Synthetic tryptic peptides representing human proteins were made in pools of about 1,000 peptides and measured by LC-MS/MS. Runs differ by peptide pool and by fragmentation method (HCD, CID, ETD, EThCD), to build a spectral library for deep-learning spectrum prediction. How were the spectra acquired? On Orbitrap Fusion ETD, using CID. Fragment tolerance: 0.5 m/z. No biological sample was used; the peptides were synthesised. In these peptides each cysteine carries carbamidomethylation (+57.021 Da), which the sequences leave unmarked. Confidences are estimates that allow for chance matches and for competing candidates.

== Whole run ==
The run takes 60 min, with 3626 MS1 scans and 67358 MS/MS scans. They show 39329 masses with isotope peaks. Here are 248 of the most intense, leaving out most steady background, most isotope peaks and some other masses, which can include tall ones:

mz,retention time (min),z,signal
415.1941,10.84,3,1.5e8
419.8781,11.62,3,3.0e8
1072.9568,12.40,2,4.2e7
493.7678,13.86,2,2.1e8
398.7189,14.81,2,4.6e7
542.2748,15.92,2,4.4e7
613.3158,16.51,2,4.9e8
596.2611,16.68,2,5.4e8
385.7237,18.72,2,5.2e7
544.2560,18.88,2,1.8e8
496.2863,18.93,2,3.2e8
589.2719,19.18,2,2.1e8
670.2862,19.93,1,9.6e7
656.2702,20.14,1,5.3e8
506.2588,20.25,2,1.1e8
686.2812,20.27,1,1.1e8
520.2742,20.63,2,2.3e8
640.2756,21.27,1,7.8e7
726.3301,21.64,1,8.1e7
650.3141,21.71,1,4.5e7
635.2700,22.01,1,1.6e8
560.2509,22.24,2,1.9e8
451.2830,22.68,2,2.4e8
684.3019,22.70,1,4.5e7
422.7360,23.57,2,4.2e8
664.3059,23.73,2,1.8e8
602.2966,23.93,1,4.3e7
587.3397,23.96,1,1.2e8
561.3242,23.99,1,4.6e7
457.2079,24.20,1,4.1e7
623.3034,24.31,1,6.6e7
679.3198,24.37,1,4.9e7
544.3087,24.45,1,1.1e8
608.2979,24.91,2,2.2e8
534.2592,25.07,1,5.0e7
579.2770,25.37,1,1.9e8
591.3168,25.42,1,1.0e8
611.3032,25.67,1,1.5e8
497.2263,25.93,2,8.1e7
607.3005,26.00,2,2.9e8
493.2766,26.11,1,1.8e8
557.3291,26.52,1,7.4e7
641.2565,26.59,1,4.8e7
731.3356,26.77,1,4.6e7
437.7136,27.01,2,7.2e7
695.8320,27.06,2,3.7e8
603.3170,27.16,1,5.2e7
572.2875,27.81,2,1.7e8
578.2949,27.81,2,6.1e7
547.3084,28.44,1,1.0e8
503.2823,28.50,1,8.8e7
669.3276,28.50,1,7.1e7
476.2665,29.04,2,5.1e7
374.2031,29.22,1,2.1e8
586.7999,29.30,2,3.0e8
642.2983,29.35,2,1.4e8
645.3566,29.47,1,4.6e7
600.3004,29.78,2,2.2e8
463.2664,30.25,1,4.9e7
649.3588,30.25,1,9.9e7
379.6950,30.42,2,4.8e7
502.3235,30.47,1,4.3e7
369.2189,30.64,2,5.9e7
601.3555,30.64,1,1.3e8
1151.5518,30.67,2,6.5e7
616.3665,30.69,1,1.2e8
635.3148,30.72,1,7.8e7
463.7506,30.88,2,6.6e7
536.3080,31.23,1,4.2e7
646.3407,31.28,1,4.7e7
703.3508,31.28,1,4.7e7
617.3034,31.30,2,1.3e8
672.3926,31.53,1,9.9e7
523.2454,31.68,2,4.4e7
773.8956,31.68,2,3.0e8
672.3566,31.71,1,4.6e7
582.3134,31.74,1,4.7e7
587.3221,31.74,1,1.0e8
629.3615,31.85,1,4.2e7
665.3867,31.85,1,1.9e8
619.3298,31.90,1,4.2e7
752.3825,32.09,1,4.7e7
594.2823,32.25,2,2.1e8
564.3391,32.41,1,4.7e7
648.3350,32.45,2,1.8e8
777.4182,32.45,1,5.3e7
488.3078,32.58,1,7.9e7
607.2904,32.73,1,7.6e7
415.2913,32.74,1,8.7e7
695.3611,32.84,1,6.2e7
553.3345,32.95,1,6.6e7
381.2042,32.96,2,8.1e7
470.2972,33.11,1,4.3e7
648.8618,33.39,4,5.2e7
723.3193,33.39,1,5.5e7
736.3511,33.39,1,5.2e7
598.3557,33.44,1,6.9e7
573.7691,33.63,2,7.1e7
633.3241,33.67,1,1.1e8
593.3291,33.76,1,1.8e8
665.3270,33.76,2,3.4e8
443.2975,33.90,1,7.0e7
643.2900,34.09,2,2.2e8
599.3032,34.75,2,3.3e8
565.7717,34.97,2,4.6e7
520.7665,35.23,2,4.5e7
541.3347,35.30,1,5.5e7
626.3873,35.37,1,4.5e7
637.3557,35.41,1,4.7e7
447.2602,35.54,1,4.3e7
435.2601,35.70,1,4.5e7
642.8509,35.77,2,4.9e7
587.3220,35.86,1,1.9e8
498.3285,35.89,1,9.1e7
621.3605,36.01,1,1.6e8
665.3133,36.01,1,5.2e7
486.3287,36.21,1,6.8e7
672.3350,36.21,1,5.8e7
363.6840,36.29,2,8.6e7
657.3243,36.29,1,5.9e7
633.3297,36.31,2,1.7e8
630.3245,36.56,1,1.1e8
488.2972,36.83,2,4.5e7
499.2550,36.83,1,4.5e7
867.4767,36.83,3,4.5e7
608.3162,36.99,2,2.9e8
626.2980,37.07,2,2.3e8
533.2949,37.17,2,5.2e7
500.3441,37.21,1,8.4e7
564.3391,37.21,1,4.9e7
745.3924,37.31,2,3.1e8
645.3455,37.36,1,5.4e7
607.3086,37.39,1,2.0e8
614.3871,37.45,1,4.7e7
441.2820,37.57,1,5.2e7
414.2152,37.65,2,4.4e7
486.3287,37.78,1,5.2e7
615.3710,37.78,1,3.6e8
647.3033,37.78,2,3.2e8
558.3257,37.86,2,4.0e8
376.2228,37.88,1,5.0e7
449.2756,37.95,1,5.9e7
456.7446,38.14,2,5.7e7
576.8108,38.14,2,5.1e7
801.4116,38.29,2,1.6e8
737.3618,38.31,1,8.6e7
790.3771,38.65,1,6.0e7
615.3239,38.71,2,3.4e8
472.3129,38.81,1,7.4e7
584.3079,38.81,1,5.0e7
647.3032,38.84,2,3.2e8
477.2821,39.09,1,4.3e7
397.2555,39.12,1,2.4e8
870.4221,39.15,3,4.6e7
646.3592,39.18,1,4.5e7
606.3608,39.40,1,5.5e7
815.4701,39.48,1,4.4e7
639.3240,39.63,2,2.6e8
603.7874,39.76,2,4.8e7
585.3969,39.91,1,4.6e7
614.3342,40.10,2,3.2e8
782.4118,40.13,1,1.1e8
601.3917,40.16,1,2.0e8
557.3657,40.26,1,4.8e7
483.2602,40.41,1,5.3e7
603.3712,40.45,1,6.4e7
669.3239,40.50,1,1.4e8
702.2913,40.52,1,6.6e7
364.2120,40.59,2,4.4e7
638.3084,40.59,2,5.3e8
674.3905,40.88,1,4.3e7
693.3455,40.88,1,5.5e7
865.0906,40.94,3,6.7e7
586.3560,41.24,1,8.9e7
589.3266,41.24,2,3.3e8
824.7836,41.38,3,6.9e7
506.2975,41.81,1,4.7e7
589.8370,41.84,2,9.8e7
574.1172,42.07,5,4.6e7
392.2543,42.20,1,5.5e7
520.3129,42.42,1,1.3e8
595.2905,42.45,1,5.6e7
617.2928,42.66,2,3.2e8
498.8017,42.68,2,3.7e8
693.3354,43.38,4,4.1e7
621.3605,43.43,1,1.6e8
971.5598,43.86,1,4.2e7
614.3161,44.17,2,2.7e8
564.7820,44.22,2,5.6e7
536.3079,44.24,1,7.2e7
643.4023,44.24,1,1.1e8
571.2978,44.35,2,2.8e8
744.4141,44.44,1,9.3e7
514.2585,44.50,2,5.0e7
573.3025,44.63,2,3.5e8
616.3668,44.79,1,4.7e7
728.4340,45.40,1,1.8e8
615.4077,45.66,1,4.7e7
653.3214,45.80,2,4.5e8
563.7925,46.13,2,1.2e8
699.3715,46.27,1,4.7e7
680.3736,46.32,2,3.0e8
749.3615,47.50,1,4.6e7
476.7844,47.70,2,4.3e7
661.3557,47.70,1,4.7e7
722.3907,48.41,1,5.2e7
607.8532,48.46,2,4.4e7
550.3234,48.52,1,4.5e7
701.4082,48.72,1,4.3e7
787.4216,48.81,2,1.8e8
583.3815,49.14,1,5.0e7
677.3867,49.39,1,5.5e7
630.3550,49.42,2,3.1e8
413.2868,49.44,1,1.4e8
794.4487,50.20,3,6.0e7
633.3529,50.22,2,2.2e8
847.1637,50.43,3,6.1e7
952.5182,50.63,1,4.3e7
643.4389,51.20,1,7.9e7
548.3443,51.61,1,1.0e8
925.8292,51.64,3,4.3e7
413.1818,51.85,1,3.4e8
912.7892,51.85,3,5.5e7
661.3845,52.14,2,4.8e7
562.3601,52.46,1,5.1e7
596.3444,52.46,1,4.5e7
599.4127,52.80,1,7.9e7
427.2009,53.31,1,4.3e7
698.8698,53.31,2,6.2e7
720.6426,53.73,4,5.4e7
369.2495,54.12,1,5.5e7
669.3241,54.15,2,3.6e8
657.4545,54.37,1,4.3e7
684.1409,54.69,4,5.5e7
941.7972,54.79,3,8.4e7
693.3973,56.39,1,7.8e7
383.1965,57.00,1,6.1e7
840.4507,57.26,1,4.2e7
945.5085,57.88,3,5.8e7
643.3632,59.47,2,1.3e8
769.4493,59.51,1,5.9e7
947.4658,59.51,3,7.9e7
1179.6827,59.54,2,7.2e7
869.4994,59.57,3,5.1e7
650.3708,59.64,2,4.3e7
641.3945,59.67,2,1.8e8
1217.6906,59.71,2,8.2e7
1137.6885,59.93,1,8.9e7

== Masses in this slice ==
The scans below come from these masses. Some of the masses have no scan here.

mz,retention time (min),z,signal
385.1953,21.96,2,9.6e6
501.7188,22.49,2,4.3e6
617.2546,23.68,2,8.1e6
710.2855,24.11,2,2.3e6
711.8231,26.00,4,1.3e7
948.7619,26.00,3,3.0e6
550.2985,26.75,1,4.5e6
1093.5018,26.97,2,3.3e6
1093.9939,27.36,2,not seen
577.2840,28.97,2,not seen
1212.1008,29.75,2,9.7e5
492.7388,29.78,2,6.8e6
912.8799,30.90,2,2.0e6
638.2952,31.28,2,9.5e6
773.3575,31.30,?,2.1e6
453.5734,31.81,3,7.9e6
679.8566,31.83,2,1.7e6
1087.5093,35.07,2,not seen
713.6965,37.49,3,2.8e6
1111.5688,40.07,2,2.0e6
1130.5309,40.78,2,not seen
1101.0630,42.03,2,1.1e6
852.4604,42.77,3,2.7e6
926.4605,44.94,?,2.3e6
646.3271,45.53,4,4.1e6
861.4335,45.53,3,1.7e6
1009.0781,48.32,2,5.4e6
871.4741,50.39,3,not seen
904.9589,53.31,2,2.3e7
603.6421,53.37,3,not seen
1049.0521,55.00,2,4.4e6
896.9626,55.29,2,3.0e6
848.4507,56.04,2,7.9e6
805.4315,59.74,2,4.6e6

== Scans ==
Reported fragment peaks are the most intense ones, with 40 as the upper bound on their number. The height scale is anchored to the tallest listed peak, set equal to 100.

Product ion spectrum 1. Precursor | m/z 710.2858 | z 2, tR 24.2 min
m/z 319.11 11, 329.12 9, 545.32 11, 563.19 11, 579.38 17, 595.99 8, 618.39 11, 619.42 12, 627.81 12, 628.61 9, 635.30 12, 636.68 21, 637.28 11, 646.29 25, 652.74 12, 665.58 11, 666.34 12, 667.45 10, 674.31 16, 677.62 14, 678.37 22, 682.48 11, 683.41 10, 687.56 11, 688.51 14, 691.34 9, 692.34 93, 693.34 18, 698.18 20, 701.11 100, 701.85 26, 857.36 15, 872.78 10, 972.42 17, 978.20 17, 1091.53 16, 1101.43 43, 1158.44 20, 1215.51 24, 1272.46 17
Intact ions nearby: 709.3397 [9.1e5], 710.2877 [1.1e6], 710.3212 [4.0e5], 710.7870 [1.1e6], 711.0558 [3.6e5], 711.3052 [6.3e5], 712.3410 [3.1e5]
What each peak is: 319.11 (y4), 329.12 (b3), 563.19 (y6), 579.38 (b5), 595.99 (y11++), 652.74 (y12++), 678.37 (y7), 701.11 (prec-H2O++), 857.36 (b7), 972.42 (b8), 978.20 (y9), 1091.53 (y10), 1101.43 (b9), 1158.44 (b10), 1215.51 (b11), 1272.46 (b12)
Possible peptides: {"DNVIHYDDEGGGE": "firm, 99%"}

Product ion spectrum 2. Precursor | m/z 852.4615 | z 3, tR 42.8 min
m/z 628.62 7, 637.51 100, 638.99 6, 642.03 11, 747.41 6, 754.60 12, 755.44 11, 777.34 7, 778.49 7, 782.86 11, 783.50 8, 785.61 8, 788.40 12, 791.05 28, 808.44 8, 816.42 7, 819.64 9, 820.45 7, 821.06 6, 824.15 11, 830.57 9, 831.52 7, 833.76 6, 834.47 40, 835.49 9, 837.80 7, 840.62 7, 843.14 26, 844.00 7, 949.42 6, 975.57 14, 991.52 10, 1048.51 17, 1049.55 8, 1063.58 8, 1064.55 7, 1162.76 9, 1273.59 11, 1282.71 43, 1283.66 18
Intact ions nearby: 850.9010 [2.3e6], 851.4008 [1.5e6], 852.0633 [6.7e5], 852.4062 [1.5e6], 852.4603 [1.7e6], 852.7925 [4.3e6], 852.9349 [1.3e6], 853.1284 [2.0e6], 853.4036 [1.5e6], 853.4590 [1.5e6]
What each peak is: 637.51 (y12++), 642.03 (b12++), 754.60 (b14++), 782.86 (b15++), 791.05 (y15++), 975.57 (b9), 991.52 (y9), 1048.51 (y10), 1049.55 (y10 iso1), 1162.76 (b22++), 1273.59 (y12), 1282.71 (b12), 1283.66 (b12 iso1)
Possible peptides: {"GLQVLTHPEPPLPQGPYTEGVLGR": "good, 90%"}

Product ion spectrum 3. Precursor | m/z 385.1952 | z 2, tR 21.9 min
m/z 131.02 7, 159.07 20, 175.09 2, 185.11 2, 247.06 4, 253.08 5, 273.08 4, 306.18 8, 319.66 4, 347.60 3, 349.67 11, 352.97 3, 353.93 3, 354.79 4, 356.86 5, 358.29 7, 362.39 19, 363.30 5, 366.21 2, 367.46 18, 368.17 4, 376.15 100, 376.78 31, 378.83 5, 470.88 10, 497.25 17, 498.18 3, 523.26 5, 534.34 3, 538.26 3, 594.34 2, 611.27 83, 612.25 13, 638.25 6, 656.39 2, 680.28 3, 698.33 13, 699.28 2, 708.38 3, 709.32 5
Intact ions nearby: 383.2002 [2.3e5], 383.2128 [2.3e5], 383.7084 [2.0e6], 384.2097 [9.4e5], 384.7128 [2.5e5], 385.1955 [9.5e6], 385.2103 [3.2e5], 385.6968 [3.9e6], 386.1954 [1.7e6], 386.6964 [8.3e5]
What each peak is: 131.02 (a2), 159.07 (b2), 247.06 (y2), 273.08 (b3), 306.18 (y5++), 349.67 (y6++), 366.21 (y3-H2O), 368.17 (b4-H2O), 376.15 (prec-H2O++), 497.25 (y4), 498.18 (y4 iso1), 523.26 (b5), 594.34 (y5-NH3), 611.27 (y5), 612.25 (y5 iso1), 680.28 (y6-H2O), 698.33 (y6), 699.28 (y6 iso1)
Possible peptides: {"ASNLHLD": "tentative, 40%", "ASNLHDL": "speculative, 35%"}
Another sequence also explains some of the peaks.

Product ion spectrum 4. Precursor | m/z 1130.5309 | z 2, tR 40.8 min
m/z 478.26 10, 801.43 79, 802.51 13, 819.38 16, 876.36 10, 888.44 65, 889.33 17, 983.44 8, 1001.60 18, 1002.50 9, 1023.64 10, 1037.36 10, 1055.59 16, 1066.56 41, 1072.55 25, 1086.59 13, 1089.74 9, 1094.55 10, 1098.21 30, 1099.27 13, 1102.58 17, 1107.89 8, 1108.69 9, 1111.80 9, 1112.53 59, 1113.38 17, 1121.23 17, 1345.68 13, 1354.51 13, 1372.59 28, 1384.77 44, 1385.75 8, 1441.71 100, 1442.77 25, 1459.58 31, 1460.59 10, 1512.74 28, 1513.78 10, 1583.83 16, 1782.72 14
What each peak is: 478.26 (y4), 801.43 (y7), 802.51 (y7 iso1), 819.38 (b8), 876.36 (b9), 888.44 (y8), 889.33 (y8 iso1), 983.44 (y9-H2O), 1001.60 (y9), 1002.50 (y9 iso1), 1055.59 (y10-NH3), 1072.55 (y10), 1354.51 (b14-H2O), 1372.59 (b14), 1384.77 (y13), 1385.75 (y13 iso1), 1441.71 (y14), 1442.77 (y14 iso1), 1459.58 (b15), 1460.59 (b15 iso1), 1512.74 (y15), 1513.78 (y15 iso1), 1583.83 (y16), 1782.72 (b18)
Possible peptides: {"SSEDEEAAGPSQALSPLLSDTR": "good, 90%"}

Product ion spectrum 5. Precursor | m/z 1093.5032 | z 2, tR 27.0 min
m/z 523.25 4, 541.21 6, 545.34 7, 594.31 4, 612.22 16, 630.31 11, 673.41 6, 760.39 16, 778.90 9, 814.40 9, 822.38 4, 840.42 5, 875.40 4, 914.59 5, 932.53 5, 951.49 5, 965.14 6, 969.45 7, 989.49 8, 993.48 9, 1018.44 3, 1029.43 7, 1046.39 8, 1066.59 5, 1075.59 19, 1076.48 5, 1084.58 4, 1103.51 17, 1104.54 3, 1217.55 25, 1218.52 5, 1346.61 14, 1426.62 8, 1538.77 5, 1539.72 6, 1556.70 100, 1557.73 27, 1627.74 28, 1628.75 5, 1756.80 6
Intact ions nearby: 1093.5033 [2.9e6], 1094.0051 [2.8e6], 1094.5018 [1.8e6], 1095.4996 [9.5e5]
What each peak is: 541.21 (b6-H2O), 545.34 (y5), 612.22 (b7-H2O), 630.31 (b7), 673.41 (y7), 760.39 (y8), 778.90 (y17++), 814.40 (y18++), 822.38 (b9-H2O), 840.42 (b9), 875.40 (y9), 932.53 (y10), 951.49 (b10-H2O), 965.14 (y21++), 969.45 (b10), 989.49 (y11), 993.48 (y22++), 1029.43 (y12-NH3), 1046.39 (y12), 1066.59 (b11-NH3), 1084.58 (prec-H2O++), 1103.51 (y13), 1104.54 (y13 iso1), 1217.55 (y14), 1218.52 (y14 iso1), 1346.61 (y15), 1426.62 (b16), 1538.77 (y17-H2O), 1539.72 (y17-NH3), 1556.70 (y17), 1557.73 (y17 iso1), 1627.74 (y18), 1628.75 (y18 iso1), 1756.80 (y19)
Possible peptides: {"AEGTAEAPLENGGGGDSGAGALER": "firm, 99%"}

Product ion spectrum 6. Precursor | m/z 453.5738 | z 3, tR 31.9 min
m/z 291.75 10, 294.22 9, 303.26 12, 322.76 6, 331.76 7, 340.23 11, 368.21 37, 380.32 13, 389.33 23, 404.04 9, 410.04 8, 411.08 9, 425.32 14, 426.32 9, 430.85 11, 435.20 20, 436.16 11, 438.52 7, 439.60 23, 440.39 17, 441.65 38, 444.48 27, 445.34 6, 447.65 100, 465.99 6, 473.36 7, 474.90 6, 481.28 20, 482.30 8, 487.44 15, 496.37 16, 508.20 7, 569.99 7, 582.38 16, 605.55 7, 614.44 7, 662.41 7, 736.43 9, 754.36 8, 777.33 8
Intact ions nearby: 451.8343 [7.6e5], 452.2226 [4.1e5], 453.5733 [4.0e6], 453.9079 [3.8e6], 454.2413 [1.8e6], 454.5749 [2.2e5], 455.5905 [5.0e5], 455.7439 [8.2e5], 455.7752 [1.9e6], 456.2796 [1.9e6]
What each peak is: 291.75 (y5++), 294.22 (b6-H2O++), 303.26 (b6++), 322.76 (b7-H2O++), 331.76 (b7++), 340.23 (b3 or y6-H2O++), 368.21 (y3), 380.32 (b8-H2O++ or y11-H2O+++), 389.33 (b8++), 411.08 (b4), 430.85 (b9-H2O++), 439.60 (b9++), 447.65 (prec-H2O+++), 474.90 (y9++), 481.28 (y4), 482.30 (y4 iso1), 487.44 (b10-H2O++), 496.37 (b10++), 508.20 (b5), 582.38 (y5), 614.44 (b12++), 662.41 (b7), 754.36 (y7), 777.33 (b8)
Possible peptides: {"TTHAPPGDTLVHL": "firm, 99%"}

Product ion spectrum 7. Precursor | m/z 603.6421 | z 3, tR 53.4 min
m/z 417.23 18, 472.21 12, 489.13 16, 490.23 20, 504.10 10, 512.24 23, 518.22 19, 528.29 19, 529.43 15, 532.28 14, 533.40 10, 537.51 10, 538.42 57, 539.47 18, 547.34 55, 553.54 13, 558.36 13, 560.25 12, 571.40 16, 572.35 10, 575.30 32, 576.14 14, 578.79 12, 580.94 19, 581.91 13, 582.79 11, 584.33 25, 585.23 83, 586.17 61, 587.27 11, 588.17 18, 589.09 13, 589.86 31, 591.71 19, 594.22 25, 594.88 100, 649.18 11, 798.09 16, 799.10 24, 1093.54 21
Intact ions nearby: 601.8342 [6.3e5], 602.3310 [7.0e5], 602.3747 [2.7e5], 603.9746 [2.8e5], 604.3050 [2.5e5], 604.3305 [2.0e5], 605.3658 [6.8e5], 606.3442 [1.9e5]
What each peak is: 489.13 (y4), 490.23 (b10++), 512.24 (b5), 588.17 (y5), 649.18 (y12++), 799.10 (b15++ or y15++)
Possible peptides: {"LVDAIPALADELVM[+15.9949]EHG": "good, 85%"}

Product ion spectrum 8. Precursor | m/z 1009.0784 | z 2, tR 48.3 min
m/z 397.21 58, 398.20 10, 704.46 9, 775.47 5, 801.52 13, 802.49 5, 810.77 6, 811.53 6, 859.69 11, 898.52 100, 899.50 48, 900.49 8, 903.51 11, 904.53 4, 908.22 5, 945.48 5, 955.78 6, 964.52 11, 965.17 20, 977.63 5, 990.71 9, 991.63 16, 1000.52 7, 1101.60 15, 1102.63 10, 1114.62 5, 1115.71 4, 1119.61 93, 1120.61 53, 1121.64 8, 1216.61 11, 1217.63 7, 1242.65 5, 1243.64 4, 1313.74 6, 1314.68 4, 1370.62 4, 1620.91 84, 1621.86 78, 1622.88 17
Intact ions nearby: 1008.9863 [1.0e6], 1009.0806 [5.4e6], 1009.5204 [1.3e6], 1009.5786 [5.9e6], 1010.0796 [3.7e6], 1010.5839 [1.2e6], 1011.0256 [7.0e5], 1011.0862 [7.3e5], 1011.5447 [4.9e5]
What each peak is: 397.21 (y4), 398.20 (y4 iso1), 704.46 (y7), 775.47 (b7), 801.52 (y8), 802.49 (y8 iso1), 859.69 (b17++), 898.52 (y9), 899.50 (y9 iso1), 903.51 (b9), 904.53 (b9 iso1), 908.22 (b18++), 964.52 (b19++), 990.71 (b10), 1101.60 (b11-H2O), 1114.62 (y11), 1115.71 (y11 iso1), 1119.61 (b11), 1120.61 (b11 iso1), 1216.61 (b12), 1217.63 (b12 iso1), 1242.65 (y13), 1243.64 (y13 iso1), 1313.74 (b13), 1314.68 (b13 iso1), 1370.62 (y14), 1620.91 (b16), 1621.86 (b16 iso1)
Possible peptides: {"ILIHGLQGASEPPPPLPPLA": "firm, 99%"}

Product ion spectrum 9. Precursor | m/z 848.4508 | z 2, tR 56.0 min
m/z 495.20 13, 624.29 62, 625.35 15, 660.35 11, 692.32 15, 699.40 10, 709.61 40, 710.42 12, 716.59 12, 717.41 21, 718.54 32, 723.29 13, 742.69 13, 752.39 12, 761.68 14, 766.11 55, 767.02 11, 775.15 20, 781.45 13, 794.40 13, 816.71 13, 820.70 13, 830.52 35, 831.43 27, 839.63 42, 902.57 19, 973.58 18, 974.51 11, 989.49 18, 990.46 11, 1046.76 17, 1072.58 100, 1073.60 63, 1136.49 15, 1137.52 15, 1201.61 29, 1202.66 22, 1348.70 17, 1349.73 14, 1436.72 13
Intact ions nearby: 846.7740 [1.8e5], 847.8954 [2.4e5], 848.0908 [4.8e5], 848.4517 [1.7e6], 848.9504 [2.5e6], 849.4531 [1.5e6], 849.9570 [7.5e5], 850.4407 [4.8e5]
What each peak is: 495.20 (y4), 624.29 (y5), 625.35 (y5 iso1), 660.35 (a6), 718.54 (b13++), 723.29 (y6), 775.15 (b14++), 794.40 (y7), 839.63 (prec-H2O++), 902.57 (b8), 973.58 (b9), 974.51 (b9 iso1), 1072.58 (b10), 1073.60 (b10 iso1), 1201.61 (b11), 1202.66 (b11 iso1), 1348.70 (b12), 1349.73 (b12 iso1)
Possible peptides: {"GLLTFRDVAVEFSLE": "firm, 99%"}

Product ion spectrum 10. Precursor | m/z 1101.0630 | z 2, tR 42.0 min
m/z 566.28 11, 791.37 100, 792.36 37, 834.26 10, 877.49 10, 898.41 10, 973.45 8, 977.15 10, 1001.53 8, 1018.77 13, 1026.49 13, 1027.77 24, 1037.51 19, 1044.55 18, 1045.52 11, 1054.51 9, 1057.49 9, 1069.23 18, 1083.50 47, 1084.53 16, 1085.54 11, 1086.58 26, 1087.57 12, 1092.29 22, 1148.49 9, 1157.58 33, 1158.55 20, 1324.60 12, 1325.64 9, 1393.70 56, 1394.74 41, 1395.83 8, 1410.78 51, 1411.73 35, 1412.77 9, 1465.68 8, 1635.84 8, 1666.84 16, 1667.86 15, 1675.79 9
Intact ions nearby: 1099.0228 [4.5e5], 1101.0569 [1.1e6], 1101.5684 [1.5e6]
What each peak is: 566.28 (y5), 791.37 (y7), 792.36 (y7 iso1), 877.49 (b8), 977.15 (b18++), 1001.53 (y9), 1027.77 (b19++), 1037.51 (y19++), 1086.58 (b10-NH3), 1087.57 (b10-NH3 iso1), 1092.29 (prec-H2O++), 1324.60 (y12), 1325.64 (y12 iso1), 1393.70 (b13-NH3), 1394.74 (b13-NH3 iso1), 1410.78 (b13), 1411.73 (b13 iso1), 1635.84 (b15), 1675.79 (y15)
Possible peptides: {"QGLQVLTHPEPPLPQGPYTE": "good, 90%"}

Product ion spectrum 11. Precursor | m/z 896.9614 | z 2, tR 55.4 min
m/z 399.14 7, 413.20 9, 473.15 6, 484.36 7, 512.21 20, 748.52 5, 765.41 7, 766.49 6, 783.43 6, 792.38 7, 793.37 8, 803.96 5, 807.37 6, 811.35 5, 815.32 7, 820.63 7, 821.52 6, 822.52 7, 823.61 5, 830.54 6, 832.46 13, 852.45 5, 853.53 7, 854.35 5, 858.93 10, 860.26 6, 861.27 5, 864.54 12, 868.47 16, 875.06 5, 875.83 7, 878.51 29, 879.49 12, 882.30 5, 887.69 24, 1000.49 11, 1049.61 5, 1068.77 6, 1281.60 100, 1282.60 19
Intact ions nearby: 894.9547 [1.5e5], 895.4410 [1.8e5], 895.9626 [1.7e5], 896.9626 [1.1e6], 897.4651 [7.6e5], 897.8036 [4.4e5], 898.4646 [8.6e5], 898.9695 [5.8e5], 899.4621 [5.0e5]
What each peak is: 399.14 (b4), 473.15 (y4), 484.36 (a5), 512.21 (b5), 765.41 (a8), 793.37 (b8), 864.54 (b9), 887.69 (prec-H2O++), 1000.49 (y9), 1281.60 (y12), 1282.60 (y12 iso1)
Possible peptides: {"LVDAIPALADELVMEHG": "good, 90%"}

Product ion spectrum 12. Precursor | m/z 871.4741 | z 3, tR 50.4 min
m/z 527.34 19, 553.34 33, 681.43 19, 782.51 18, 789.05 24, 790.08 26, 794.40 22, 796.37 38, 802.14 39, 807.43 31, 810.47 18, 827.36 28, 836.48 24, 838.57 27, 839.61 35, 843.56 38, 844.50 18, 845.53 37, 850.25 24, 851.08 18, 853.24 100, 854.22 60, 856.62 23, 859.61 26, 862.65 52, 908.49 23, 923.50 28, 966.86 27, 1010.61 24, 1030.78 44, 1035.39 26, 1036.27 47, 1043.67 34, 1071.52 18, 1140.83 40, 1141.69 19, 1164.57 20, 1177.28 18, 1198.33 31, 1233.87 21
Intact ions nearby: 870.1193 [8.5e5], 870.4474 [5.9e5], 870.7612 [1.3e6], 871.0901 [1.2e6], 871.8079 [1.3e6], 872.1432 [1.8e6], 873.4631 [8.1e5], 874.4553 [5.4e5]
What each peak is: 527.34 (b5), 553.34 (y5), 681.43 (y6), 782.51 (a7), 789.05 (b14++), 794.40 (y7), 802.14 (y14++), 810.47 (b7), 845.53 (y15++), 853.24 (b15++), 908.49 (y8), 923.50 (b8), 966.86 (b17++), 1010.61 (b9), 1030.78 (b18++), 1036.27 (y9), 1043.67 (y18++), 1140.83 (b20++), 1164.57 (y10), 1198.33 (b21++), 1233.87 (b22++)
Possible peptides: {"SVKVLPWLSPEVLQQNLQGYDAK": "firm, 99%"}

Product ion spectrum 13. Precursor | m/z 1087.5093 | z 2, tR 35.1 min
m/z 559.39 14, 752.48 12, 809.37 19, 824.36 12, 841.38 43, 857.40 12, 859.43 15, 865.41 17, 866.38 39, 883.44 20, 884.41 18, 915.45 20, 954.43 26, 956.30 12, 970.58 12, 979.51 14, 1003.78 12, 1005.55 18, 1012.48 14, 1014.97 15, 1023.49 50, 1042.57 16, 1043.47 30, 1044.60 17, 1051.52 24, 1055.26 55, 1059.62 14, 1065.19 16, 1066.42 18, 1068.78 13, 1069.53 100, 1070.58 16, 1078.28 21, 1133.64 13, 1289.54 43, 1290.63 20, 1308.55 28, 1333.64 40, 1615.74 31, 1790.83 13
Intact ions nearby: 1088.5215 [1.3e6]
What each peak is: 559.39 (b6), 809.37 (y10), 824.36 (b9-NH3), 841.38 (b9), 866.38 (y11), 979.51 (y12), 1066.42 (b11), 1308.55 (b13), 1333.64 (y15), 1615.74 (y18), 1790.83 (b19)
Possible peptides: {"GGESDLGPQPQELGPGDGVGGPPG": "good, 90%"}

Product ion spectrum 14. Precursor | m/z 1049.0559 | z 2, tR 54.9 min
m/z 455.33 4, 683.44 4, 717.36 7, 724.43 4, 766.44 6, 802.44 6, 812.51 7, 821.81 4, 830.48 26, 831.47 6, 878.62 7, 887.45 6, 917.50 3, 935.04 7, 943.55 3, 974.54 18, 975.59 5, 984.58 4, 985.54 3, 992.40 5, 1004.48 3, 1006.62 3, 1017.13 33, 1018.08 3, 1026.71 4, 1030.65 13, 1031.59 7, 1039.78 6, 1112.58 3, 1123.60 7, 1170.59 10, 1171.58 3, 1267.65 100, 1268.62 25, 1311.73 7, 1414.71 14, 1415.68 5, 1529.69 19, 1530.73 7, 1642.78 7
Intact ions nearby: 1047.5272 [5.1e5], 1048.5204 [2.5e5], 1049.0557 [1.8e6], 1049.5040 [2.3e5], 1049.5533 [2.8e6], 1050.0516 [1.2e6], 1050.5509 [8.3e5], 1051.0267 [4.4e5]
What each peak is: 455.33 (b4), 683.44 (b6), 724.43 (y6), 802.44 (a7), 812.51 (b7-H2O), 821.81 (y14++), 830.48 (b7), 831.47 (b7 iso1), 878.62 (y15++), 887.45 (y7), 935.04 (y16++), 974.54 (y8), 975.59 (y8 iso1), 1006.62 (b9-H2O), 1123.60 (b10), 1170.59 (y10), 1171.58 (y10 iso1), 1267.65 (y11), 1268.62 (y11 iso1), 1414.71 (y12), 1415.68 (y12 iso1), 1529.69 (y13), 1530.73 (y13 iso1), 1642.78 (y14)
Possible peptides: {"LDLLLDM[+15.9949]PPVSYDVQLLH": "good, 90%"}

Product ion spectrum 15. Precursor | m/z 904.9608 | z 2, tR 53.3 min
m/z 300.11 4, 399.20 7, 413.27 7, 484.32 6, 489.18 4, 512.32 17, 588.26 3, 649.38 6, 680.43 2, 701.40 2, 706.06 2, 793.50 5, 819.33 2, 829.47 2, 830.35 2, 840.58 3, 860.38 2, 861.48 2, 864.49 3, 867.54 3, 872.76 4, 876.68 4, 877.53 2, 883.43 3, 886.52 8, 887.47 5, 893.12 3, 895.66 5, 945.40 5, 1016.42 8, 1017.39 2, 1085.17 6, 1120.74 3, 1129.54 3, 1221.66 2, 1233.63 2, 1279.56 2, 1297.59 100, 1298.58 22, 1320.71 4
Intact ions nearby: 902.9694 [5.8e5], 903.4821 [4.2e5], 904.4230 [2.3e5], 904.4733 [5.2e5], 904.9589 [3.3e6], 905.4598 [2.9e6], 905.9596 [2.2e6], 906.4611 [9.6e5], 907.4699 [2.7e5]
The same neutral mass as scan 7, at another charge and at about the same time. Recurring here: scan 7's b5, y4, y5 and y12++.
What each peak is: 300.11 (a3), 399.20 (b4), 484.32 (a5), 489.18 (y4), 512.32 (b5), 588.26 (y5), 649.38 (y12++), 680.43 (b7), 701.40 (y6), 706.06 (y13++), 793.50 (b8), 830.35 (y7), 864.49 (b9), 945.40 (y8), 1016.42 (y9), 1017.39 (y9 iso1), 1129.54 (y10), 1221.66 (b12), 1279.56 (y12-H2O), 1297.59 (y12), 1298.58 (y12 iso1), 1320.71 (b13)
Possible peptides: {"LVDAIPALADELVM[+15.9949]EHG": "firm, 99%"}

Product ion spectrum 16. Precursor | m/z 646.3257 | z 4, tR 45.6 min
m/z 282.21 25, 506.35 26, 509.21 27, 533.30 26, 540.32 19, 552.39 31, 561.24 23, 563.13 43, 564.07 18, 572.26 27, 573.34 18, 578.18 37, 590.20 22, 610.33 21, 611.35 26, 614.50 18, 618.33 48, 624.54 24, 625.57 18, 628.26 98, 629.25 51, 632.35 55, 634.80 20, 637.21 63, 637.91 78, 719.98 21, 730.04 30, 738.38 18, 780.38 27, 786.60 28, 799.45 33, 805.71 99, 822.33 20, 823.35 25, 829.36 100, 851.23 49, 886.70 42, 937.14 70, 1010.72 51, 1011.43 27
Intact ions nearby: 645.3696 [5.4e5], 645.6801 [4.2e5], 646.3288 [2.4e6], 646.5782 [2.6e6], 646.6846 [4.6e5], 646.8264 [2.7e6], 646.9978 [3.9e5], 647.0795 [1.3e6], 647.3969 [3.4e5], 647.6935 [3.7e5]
What each peak is: 282.21 (b6++), 506.35 (b10++), 509.21 (y4), 552.39 (y9++), 563.13 (b6 or b11++), 578.18 (b16+++), 610.33 (b12-H2O++), 730.04 (y12++), 738.38 (y6), 786.60 (y13++ or y20+++), 805.71 (y21+++), 829.36 (y22+++), 851.23 (y7 or y14++), 886.70 (y15++), 937.14 (y16++), 1010.72 (y17++), 1011.43 (b10)
Possible peptides: {"PAGSLHFTAEILLEHDINDSFQK": "firm, 99%"}

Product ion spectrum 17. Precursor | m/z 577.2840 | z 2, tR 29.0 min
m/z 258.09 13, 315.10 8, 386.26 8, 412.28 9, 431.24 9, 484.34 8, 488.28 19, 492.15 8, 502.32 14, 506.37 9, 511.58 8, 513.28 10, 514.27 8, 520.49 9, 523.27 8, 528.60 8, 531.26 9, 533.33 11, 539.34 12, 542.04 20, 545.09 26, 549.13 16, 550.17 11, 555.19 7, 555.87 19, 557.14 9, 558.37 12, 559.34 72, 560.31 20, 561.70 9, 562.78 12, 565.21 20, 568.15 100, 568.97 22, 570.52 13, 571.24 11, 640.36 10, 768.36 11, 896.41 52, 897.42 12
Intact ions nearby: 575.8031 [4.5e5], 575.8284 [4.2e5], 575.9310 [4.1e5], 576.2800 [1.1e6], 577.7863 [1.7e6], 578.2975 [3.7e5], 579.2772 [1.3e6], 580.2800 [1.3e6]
What each peak is: 258.09 (b2), 315.10 (b3), 386.26 (b4), 539.34 (y5), 542.04 (y10++), 568.15 (prec-H2O++), 640.36 (y6), 768.36 (y7), 896.41 (y9), 897.42 (y9 iso1)
Possible peptides: {"AWGAQTFTSGK": "firm, 99%"}

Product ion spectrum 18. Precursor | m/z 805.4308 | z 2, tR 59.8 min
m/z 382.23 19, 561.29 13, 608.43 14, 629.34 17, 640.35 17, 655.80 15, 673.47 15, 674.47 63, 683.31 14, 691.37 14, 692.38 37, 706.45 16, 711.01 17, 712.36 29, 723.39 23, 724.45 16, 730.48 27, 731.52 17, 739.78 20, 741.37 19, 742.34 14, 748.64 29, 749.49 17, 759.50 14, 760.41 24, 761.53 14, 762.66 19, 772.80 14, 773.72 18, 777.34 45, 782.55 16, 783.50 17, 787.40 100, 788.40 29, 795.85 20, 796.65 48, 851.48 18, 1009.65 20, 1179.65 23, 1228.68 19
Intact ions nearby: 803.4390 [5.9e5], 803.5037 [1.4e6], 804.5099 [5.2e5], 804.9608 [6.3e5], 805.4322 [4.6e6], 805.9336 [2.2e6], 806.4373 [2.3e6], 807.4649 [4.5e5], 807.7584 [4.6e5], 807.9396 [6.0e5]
What each peak is: 382.23 (y3), 608.43 (y5), 629.34 (b6-NH3), 655.80 (y11++), 674.47 (b12-H2O++), 683.31 (b12++), 712.36 (y12++), 723.39 (y6), 741.37 (b7-H2O), 759.50 (b7), 796.65 (prec-H2O++), 851.48 (y7), 1179.65 (y10), 1228.68 (b11)
Possible peptides: {"ADIMTNLQDIIHLL": "firm, 99%"}

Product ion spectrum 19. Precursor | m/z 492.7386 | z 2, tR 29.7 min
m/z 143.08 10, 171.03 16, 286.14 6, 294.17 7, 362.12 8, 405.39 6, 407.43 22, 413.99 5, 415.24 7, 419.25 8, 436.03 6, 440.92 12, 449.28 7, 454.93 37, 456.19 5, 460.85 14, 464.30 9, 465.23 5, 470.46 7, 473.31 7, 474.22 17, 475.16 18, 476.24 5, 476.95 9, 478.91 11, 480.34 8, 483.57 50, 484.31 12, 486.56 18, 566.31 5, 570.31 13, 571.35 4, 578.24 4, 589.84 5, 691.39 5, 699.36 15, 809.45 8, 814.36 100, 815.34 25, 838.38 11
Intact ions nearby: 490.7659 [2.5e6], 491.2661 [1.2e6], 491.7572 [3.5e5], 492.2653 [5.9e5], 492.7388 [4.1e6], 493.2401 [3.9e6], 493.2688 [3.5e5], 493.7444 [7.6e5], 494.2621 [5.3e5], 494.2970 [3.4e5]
What each peak is: 143.08 (a2), 171.03 (b2), 286.14 (b3), 294.17 (y2), 407.43 (y3 or y6++), 415.24 (b4), 464.30 (y7++), 483.57 (prec-H2O++), 570.31 (y4), 571.35 (y4 iso1), 578.24 (b5), 691.39 (b6), 699.36 (y5), 814.36 (y6), 815.34 (y6 iso1), 838.38 (b7)
Possible peptides: {"GIDEYLM[+15.9949]K": "firm, 99%"}

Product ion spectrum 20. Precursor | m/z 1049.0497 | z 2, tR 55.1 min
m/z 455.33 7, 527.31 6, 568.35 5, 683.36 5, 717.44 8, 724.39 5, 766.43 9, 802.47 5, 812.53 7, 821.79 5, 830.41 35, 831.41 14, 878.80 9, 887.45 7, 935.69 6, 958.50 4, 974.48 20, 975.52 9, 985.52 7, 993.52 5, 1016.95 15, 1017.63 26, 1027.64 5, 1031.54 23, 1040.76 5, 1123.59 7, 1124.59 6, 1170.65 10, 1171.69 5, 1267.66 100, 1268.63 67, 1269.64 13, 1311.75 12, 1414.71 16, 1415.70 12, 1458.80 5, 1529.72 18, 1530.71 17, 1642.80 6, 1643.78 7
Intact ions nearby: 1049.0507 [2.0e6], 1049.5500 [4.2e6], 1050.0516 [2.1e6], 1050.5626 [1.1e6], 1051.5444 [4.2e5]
The same precursor as scan 14 and at about the same time. Shared peaks include scan 14's y8, y10, y11, y12, y13, y14, y14++ and y15++.
What each peak is: 455.33 (b4), 568.35 (b5), 683.36 (b6), 724.39 (y6), 802.47 (a7), 812.53 (b7-H2O), 821.79 (y14++), 830.41 (b7), 831.41 (b7 iso1), 878.80 (y15++), 887.45 (y7), 974.48 (y8), 975.52 (y8 iso1), 1123.59 (b10), 1124.59 (b10 iso1), 1170.65 (y10), 1171.69 (y10 iso1), 1267.66 (y11), 1268.63 (y11 iso1), 1414.71 (y12), 1415.70 (y12 iso1), 1529.72 (y13), 1530.71 (y13 iso1), 1642.80 (y14), 1643.78 (y14 iso1)
Possible peptides: {"LDLLLDM[+15.9949]PPVSYDVQLLH": "firm, 99%"}

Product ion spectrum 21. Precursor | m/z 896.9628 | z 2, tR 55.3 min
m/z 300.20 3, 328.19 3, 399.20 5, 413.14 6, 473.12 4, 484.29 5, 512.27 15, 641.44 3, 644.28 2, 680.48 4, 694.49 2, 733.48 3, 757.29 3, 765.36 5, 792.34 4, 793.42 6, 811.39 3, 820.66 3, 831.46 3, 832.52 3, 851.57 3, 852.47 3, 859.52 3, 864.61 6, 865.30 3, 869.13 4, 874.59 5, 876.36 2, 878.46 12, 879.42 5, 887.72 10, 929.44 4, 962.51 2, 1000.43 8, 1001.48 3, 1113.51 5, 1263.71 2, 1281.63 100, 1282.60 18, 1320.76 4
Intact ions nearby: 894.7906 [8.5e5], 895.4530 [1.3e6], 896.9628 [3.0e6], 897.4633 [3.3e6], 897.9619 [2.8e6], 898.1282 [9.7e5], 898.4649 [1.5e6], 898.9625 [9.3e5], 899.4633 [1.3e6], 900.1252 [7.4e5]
The same precursor as scan 11 and at about the same time. Recurring here: scan 11's b4, b5, b8, b9, y4, y9 and y12.
What each peak is: 300.20 (a3), 328.19 (b3), 399.20 (b4), 473.12 (y4), 484.29 (a5), 512.27 (b5), 641.44 (y12++), 680.48 (b7), 733.48 (y14++), 793.42 (b8), 864.61 (b9), 887.72 (prec-H2O++), 929.44 (y8), 962.51 (b10-NH3), 1000.43 (y9), 1001.48 (y9 iso1), 1113.51 (y10), 1263.71 (y12-H2O), 1281.63 (y12), 1282.60 (y12 iso1), 1320.76 (b13)
Possible peptides: {"LVDAIPALADELVMEHG": "firm, 99%"}

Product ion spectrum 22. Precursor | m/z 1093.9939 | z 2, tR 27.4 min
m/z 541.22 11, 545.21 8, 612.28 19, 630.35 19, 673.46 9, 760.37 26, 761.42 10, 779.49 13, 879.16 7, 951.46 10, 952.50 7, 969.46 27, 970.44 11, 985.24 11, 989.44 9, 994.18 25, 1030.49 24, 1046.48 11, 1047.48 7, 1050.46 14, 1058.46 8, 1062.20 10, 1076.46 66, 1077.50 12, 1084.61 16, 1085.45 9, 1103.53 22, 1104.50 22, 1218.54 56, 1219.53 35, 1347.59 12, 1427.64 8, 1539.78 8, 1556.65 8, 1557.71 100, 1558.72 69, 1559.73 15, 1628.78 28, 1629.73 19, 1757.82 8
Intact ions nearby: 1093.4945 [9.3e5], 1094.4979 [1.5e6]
Against scan 5, the neutral mass is about 0.98 Da heavier. The peaks in common include scan 5's b7, b10, y5, y7, y8, y11, y12 and y13.
What each peak is: 541.22 (b6-H2O), 545.21 (y5), 612.28 (b7-H2O), 630.35 (b7), 673.46 (y7), 760.37 (y8), 761.42 (y8 iso1), 779.49 (y17++), 879.16 (y19++), 951.46 (b10-H2O), 952.50 (b10-H2O iso1), 969.46 (b10), 970.44 (b10 iso1), 989.44 (y11), 994.18 (y22++), 1046.48 (y12), 1047.48 (y12 iso1), 1058.46 (y23++), 1084.61 (b11), 1085.45 (b11 iso1), 1103.53 (y13), 1218.54 (y14), 1219.53 (y14 iso1), 1347.59 (y15), 1427.64 (b16), 1539.78 (y17-H2O), 1557.71 (y17), 1558.72 (y17 iso1), 1628.78 (y18), 1629.73 (y18 iso1), 1757.82 (y19)
Possible peptides: {"AEGTAEAPLEN[+0.9840]GGGGDSGAGALER": "firm, 98%"}

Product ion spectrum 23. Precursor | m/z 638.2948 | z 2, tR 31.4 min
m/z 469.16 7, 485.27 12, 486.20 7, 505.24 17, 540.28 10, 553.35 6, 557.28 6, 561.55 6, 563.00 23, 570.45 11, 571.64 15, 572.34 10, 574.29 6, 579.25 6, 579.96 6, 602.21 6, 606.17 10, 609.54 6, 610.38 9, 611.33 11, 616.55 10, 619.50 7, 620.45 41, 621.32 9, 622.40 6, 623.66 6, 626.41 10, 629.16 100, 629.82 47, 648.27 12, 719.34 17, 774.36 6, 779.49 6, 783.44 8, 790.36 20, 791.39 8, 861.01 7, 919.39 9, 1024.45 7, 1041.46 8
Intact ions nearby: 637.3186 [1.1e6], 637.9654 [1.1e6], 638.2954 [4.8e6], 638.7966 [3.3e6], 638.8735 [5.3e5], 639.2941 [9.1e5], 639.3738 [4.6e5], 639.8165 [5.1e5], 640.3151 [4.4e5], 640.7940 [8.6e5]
What each peak is: 469.16 (b4-NH3), 485.27 (y4), 486.20 (b4), 540.28 (b5-NH3), 557.28 (b5), 574.29 (y10++), 611.33 (b6-NH3), 629.16 (prec-H2O++), 648.27 (y5), 719.34 (y6), 774.36 (b7-NH3), 790.36 (y7), 791.39 (b7), 919.39 (y8), 1024.45 (b9-NH3), 1041.46 (b9)
Possible peptides: {"QDLEAAYHITD": "firm, 99%"}

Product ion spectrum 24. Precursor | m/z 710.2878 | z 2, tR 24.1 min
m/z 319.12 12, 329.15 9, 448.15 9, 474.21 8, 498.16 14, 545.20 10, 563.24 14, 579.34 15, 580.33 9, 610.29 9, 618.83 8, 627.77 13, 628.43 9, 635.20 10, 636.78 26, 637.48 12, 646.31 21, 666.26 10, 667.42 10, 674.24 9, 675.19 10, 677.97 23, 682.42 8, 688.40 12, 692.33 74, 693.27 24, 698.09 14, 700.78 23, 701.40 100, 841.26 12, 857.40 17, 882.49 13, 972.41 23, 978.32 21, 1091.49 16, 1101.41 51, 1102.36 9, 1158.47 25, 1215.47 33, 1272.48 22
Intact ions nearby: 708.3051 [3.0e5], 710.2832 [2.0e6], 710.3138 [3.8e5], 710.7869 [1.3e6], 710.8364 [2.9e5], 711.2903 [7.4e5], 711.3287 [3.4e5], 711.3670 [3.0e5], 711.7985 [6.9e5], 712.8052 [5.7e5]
Same precursor as scan 1 and at about the same time. The peaks in common include scan 1's b9, b10, b11, b12, y4, y6, y9 and y10.
What each peak is: 319.12 (y4), 329.15 (b3), 448.15 (y5), 545.20 (y6-H2O), 563.24 (y6), 579.34 (b5), 636.78 (b12++), 701.40 (prec-H2O++), 841.26 (y8), 857.40 (b7), 972.41 (b8), 978.32 (y9), 1091.49 (y10), 1101.41 (b9), 1102.36 (b9 iso1), 1158.47 (b10), 1215.47 (b11), 1272.48 (b12)
Possible peptides: {"DNVIHYDDEGGGE": "firm, 99%"}

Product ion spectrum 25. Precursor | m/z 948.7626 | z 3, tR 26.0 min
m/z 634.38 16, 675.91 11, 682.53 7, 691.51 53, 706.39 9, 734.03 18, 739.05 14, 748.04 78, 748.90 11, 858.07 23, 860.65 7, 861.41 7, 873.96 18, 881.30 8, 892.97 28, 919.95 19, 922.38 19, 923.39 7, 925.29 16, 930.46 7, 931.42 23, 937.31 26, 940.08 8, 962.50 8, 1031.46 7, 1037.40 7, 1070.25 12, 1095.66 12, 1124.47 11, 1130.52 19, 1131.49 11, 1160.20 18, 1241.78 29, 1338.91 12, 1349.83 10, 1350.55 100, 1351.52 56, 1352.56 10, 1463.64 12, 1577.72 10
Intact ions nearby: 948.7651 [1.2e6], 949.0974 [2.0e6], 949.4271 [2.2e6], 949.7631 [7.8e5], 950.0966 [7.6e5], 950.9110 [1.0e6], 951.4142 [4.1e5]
What each peak is: 634.38 (b11++), 675.91 (y12++), 682.53 (b12-H2O++), 691.51 (b12++), 706.39 (y6), 739.05 (b13-H2O++), 748.04 (b13++), 858.07 (y15++), 873.96 (y22+++), 892.97 (y23+++), 922.38 (y8), 923.39 (y8 iso1), 925.29 (y24+++), 1031.46 (b9), 1037.40 (y9), 1070.25 (b19++), 1095.66 (y19++), 1124.47 (y10), 1130.52 (b10), 1131.49 (b10 iso1), 1160.20 (y20++), 1241.78 (y21++), 1338.91 (y23++), 1349.83 (b24++), 1350.55 (y12), 1351.52 (y12 iso1), 1463.64 (y13), 1577.72 (y14)
Possible peptides: {"APGHYEFTQVHNLPESDSESTQNEK": "firm, 99%"}

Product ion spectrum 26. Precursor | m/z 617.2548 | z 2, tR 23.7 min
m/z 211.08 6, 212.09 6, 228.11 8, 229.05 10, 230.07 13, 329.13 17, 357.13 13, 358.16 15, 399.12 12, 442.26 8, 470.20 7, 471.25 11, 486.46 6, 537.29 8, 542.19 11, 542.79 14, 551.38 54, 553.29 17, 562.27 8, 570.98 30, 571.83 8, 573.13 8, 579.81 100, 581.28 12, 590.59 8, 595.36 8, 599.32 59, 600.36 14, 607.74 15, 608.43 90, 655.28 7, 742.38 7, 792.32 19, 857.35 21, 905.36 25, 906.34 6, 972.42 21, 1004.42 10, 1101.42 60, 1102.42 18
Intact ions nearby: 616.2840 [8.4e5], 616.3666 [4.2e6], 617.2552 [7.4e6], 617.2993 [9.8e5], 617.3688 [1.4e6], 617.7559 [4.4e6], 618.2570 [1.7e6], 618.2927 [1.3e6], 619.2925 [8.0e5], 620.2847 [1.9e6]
Compared with scan 1, the neutral mass is about 186.06 Da lighter. The peaks in common include that scan's b3, b7, b8 and b9. Moved by the same mass: that scan's y9 to 792.32 (y7 here), y10 to 905.36 (y8 here).
What each peak is: 212.09 (b2-H2O), 230.07 (b2), 329.13 (b3), 442.26 (b4), 551.38 (b9++), 562.27 (b5-NH3), 579.81 (b10++), 608.43 (prec-H2O++), 655.28 (y6), 742.38 (b6), 792.32 (y7), 857.35 (b7), 905.36 (y8), 906.34 (y8 iso1), 972.42 (b8), 1004.42 (y9), 1101.42 (b9), 1102.42 (b9 iso1)
Possible peptides: {"DNVIHYDDEGG": "firm, 99%"}

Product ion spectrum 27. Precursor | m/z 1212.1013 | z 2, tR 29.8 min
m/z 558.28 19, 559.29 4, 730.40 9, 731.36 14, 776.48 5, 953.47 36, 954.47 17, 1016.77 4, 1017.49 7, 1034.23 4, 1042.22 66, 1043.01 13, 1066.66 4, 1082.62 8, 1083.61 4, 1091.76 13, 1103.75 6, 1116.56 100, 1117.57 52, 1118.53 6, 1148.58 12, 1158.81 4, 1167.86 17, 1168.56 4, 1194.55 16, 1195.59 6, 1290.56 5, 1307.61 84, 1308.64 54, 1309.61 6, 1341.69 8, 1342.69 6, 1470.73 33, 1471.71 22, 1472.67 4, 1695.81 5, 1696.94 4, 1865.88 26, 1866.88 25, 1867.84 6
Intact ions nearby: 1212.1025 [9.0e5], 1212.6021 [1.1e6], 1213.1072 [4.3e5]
What each peak is: 558.28 (y5), 559.29 (y5 iso1), 953.47 (y9), 954.47 (y9 iso1), 1017.49 (b10), 1042.22 (y19++), 1091.76 (y20++), 1103.75 (b21++), 1116.56 (b11), 1117.57 (b11 iso1), 1167.86 (b22++ or y22-H2O++), 1290.56 (y12-NH3), 1307.61 (y12), 1308.64 (y12 iso1), 1341.69 (b13), 1342.69 (b13 iso1), 1470.73 (b14), 1471.71 (b14 iso1), 1695.81 (b16), 1696.94 (b16 iso1), 1865.88 (b18), 1866.88 (b18 iso1)
Possible peptides: {"AAVVPQEHQGVPQEPQGLPDQQA": "good, 90%"}

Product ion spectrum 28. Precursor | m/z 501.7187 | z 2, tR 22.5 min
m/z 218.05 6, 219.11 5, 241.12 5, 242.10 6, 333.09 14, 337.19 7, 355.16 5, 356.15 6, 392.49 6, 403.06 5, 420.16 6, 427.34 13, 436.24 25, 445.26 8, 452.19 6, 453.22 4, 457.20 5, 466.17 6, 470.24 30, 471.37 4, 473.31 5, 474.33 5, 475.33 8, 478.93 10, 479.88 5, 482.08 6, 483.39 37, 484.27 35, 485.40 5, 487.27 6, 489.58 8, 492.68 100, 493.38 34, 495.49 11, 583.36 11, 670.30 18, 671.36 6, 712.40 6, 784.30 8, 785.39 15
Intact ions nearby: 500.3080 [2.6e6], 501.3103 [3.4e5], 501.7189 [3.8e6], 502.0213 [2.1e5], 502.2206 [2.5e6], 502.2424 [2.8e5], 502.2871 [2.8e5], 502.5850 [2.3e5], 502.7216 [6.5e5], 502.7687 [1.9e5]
What each peak is: 218.05 (b2), 219.11 (y2), 333.09 (b3), 356.15 (y3), 420.16 (b4), 427.34 (b8-H2O++), 436.24 (b8++), 452.19 (y4-H2O), 470.24 (y4), 471.37 (y4 iso1), 492.68 (prec-H2O++), 583.36 (y5), 670.30 (y6), 671.36 (y6 iso1), 784.30 (b7), 785.39 (y7)
Possible peptides: {"CGDSLNHSL": "firm, 99%"}

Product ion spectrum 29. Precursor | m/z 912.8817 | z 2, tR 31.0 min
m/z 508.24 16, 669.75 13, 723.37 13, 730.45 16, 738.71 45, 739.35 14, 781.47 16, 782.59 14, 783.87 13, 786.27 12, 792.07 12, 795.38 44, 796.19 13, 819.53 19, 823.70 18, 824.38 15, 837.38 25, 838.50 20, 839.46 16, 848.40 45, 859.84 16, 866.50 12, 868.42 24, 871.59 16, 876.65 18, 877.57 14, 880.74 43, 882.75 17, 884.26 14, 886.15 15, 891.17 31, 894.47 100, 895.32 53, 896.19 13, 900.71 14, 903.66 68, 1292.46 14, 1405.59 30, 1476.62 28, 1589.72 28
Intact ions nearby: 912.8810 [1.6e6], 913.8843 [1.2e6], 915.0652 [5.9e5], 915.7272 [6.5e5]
What each peak is: 738.71 (b13++), 795.38 (b14++), 903.66 (prec-H2O++), 1292.46 (b11), 1405.59 (b12), 1476.62 (b13), 1589.72 (b14)
Possible peptides: {"HGYDVDSNQEM[+15.9949]IALGC": "good, 90%"}

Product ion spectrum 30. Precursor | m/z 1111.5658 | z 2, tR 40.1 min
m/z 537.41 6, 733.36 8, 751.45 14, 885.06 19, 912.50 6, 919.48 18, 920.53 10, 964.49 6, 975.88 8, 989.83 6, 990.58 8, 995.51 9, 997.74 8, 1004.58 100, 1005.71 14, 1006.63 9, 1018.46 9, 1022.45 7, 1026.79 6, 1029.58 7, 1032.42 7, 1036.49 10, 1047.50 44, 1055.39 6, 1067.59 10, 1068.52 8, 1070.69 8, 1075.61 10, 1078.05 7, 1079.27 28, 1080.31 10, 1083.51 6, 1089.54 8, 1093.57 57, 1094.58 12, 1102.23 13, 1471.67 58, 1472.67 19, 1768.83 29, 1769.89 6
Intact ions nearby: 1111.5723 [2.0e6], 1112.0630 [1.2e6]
What each peak is: 733.36 (b8-H2O), 751.45 (b8), 885.06 (y17++), 919.48 (y9), 920.53 (y9 iso1), 995.51 (y20-H2O++), 1004.58 (y20++), 1032.42 (y10), 1471.67 (y14), 1472.67 (y14 iso1), 1768.83 (y17), 1769.89 (y17 iso1)
Possible peptides: {"TLPAAPTVPQDVISTSNSSSHL": "good, 90%"}

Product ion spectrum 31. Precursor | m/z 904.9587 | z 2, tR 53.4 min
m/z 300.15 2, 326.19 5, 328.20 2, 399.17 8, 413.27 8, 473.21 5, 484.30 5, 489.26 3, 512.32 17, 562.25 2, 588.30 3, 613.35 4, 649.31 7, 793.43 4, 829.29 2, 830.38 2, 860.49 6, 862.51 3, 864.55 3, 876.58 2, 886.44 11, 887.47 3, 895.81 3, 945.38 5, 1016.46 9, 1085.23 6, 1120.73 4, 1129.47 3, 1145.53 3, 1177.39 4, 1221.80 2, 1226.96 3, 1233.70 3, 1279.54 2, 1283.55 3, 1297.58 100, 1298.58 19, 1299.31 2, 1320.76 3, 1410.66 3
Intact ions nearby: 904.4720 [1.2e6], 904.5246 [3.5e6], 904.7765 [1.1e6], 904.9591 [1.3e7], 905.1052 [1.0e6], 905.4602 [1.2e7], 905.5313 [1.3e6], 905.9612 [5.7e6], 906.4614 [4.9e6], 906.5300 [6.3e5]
The same neutral mass as scan 7, in a different charge state and at about the same time. Recurring here: scan 7's b5, y4, y5 and y12++.
What each peak is: 300.15 (a3), 328.20 (b3), 399.17 (b4), 473.21 (y8++), 484.30 (a5), 489.26 (y4), 512.32 (b5), 588.30 (y5), 649.31 (y12++), 793.43 (b8), 830.38 (y7), 864.55 (b9), 945.38 (y8), 1016.46 (y9), 1129.47 (y10), 1221.80 (b12), 1279.54 (y12-H2O), 1297.58 (y12), 1298.58 (y12 iso1), 1320.76 (b13), 1410.66 (y13)
Possible peptides: {"LVDAIPALADELVM[+15.9949]EHG": "firm, 99%"}

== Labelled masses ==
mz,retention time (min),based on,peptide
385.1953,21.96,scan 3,ASNLHLD (only a guess)
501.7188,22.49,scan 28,CGDSLNHSL
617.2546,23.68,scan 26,DNVIHYDDEGG
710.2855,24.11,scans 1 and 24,DNVIHYDDEGGGE
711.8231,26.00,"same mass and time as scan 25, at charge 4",APGHYEFTQVHNLPESDSESTQNEK
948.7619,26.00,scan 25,APGHYEFTQVHNLPESDSESTQNEK
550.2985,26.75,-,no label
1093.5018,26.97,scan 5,AEGTAEAPLENGGGGDSGAGALER
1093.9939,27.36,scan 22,AEGTAEAPLEN[+0.9840]GGGGDSGAGALER
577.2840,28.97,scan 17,AWGAQTFTSGK
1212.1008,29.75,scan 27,AAVVPQEHQGVPQEPQGLPDQQA
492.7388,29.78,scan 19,GIDEYLM[+15.9949]K
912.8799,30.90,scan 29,HGYDVDSNQEM[+15.9949]IALGC
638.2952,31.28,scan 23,QDLEAAYHITD
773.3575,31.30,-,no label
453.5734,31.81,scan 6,TTHAPPGDTLVHL
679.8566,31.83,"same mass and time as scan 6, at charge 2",TTHAPPGDTLVHL
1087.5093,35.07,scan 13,GGESDLGPQPQELGPGDGVGGPPG
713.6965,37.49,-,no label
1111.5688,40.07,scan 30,TLPAAPTVPQDVISTSNSSSHL
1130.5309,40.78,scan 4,SSEDEEAAGPSQALSPLLSDTR
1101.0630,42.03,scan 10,QGLQVLTHPEPPLPQGPYTE
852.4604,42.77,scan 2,GLQVLTHPEPPLPQGPYTEGVLGR
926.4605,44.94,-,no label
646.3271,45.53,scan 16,PAGSLHFTAEILLEHDINDSFQK
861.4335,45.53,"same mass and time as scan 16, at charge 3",PAGSLHFTAEILLEHDINDSFQK
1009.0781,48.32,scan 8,ILIHGLQGASEPPPPLPPLA
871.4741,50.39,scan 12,SVKVLPWLSPEVLQQNLQGYDAK
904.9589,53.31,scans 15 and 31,LVDAIPALADELVM[+15.9949]EHG
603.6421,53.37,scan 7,LVDAIPALADELVM[+15.9949]EHG
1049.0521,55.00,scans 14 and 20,LDLLLDM[+15.9949]PPVSYDVQLLH
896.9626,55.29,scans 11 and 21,LVDAIPALADELVMEHG
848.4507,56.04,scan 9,GLLTFRDVAVEFSLE
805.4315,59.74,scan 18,ADIMTNLQDIIHLL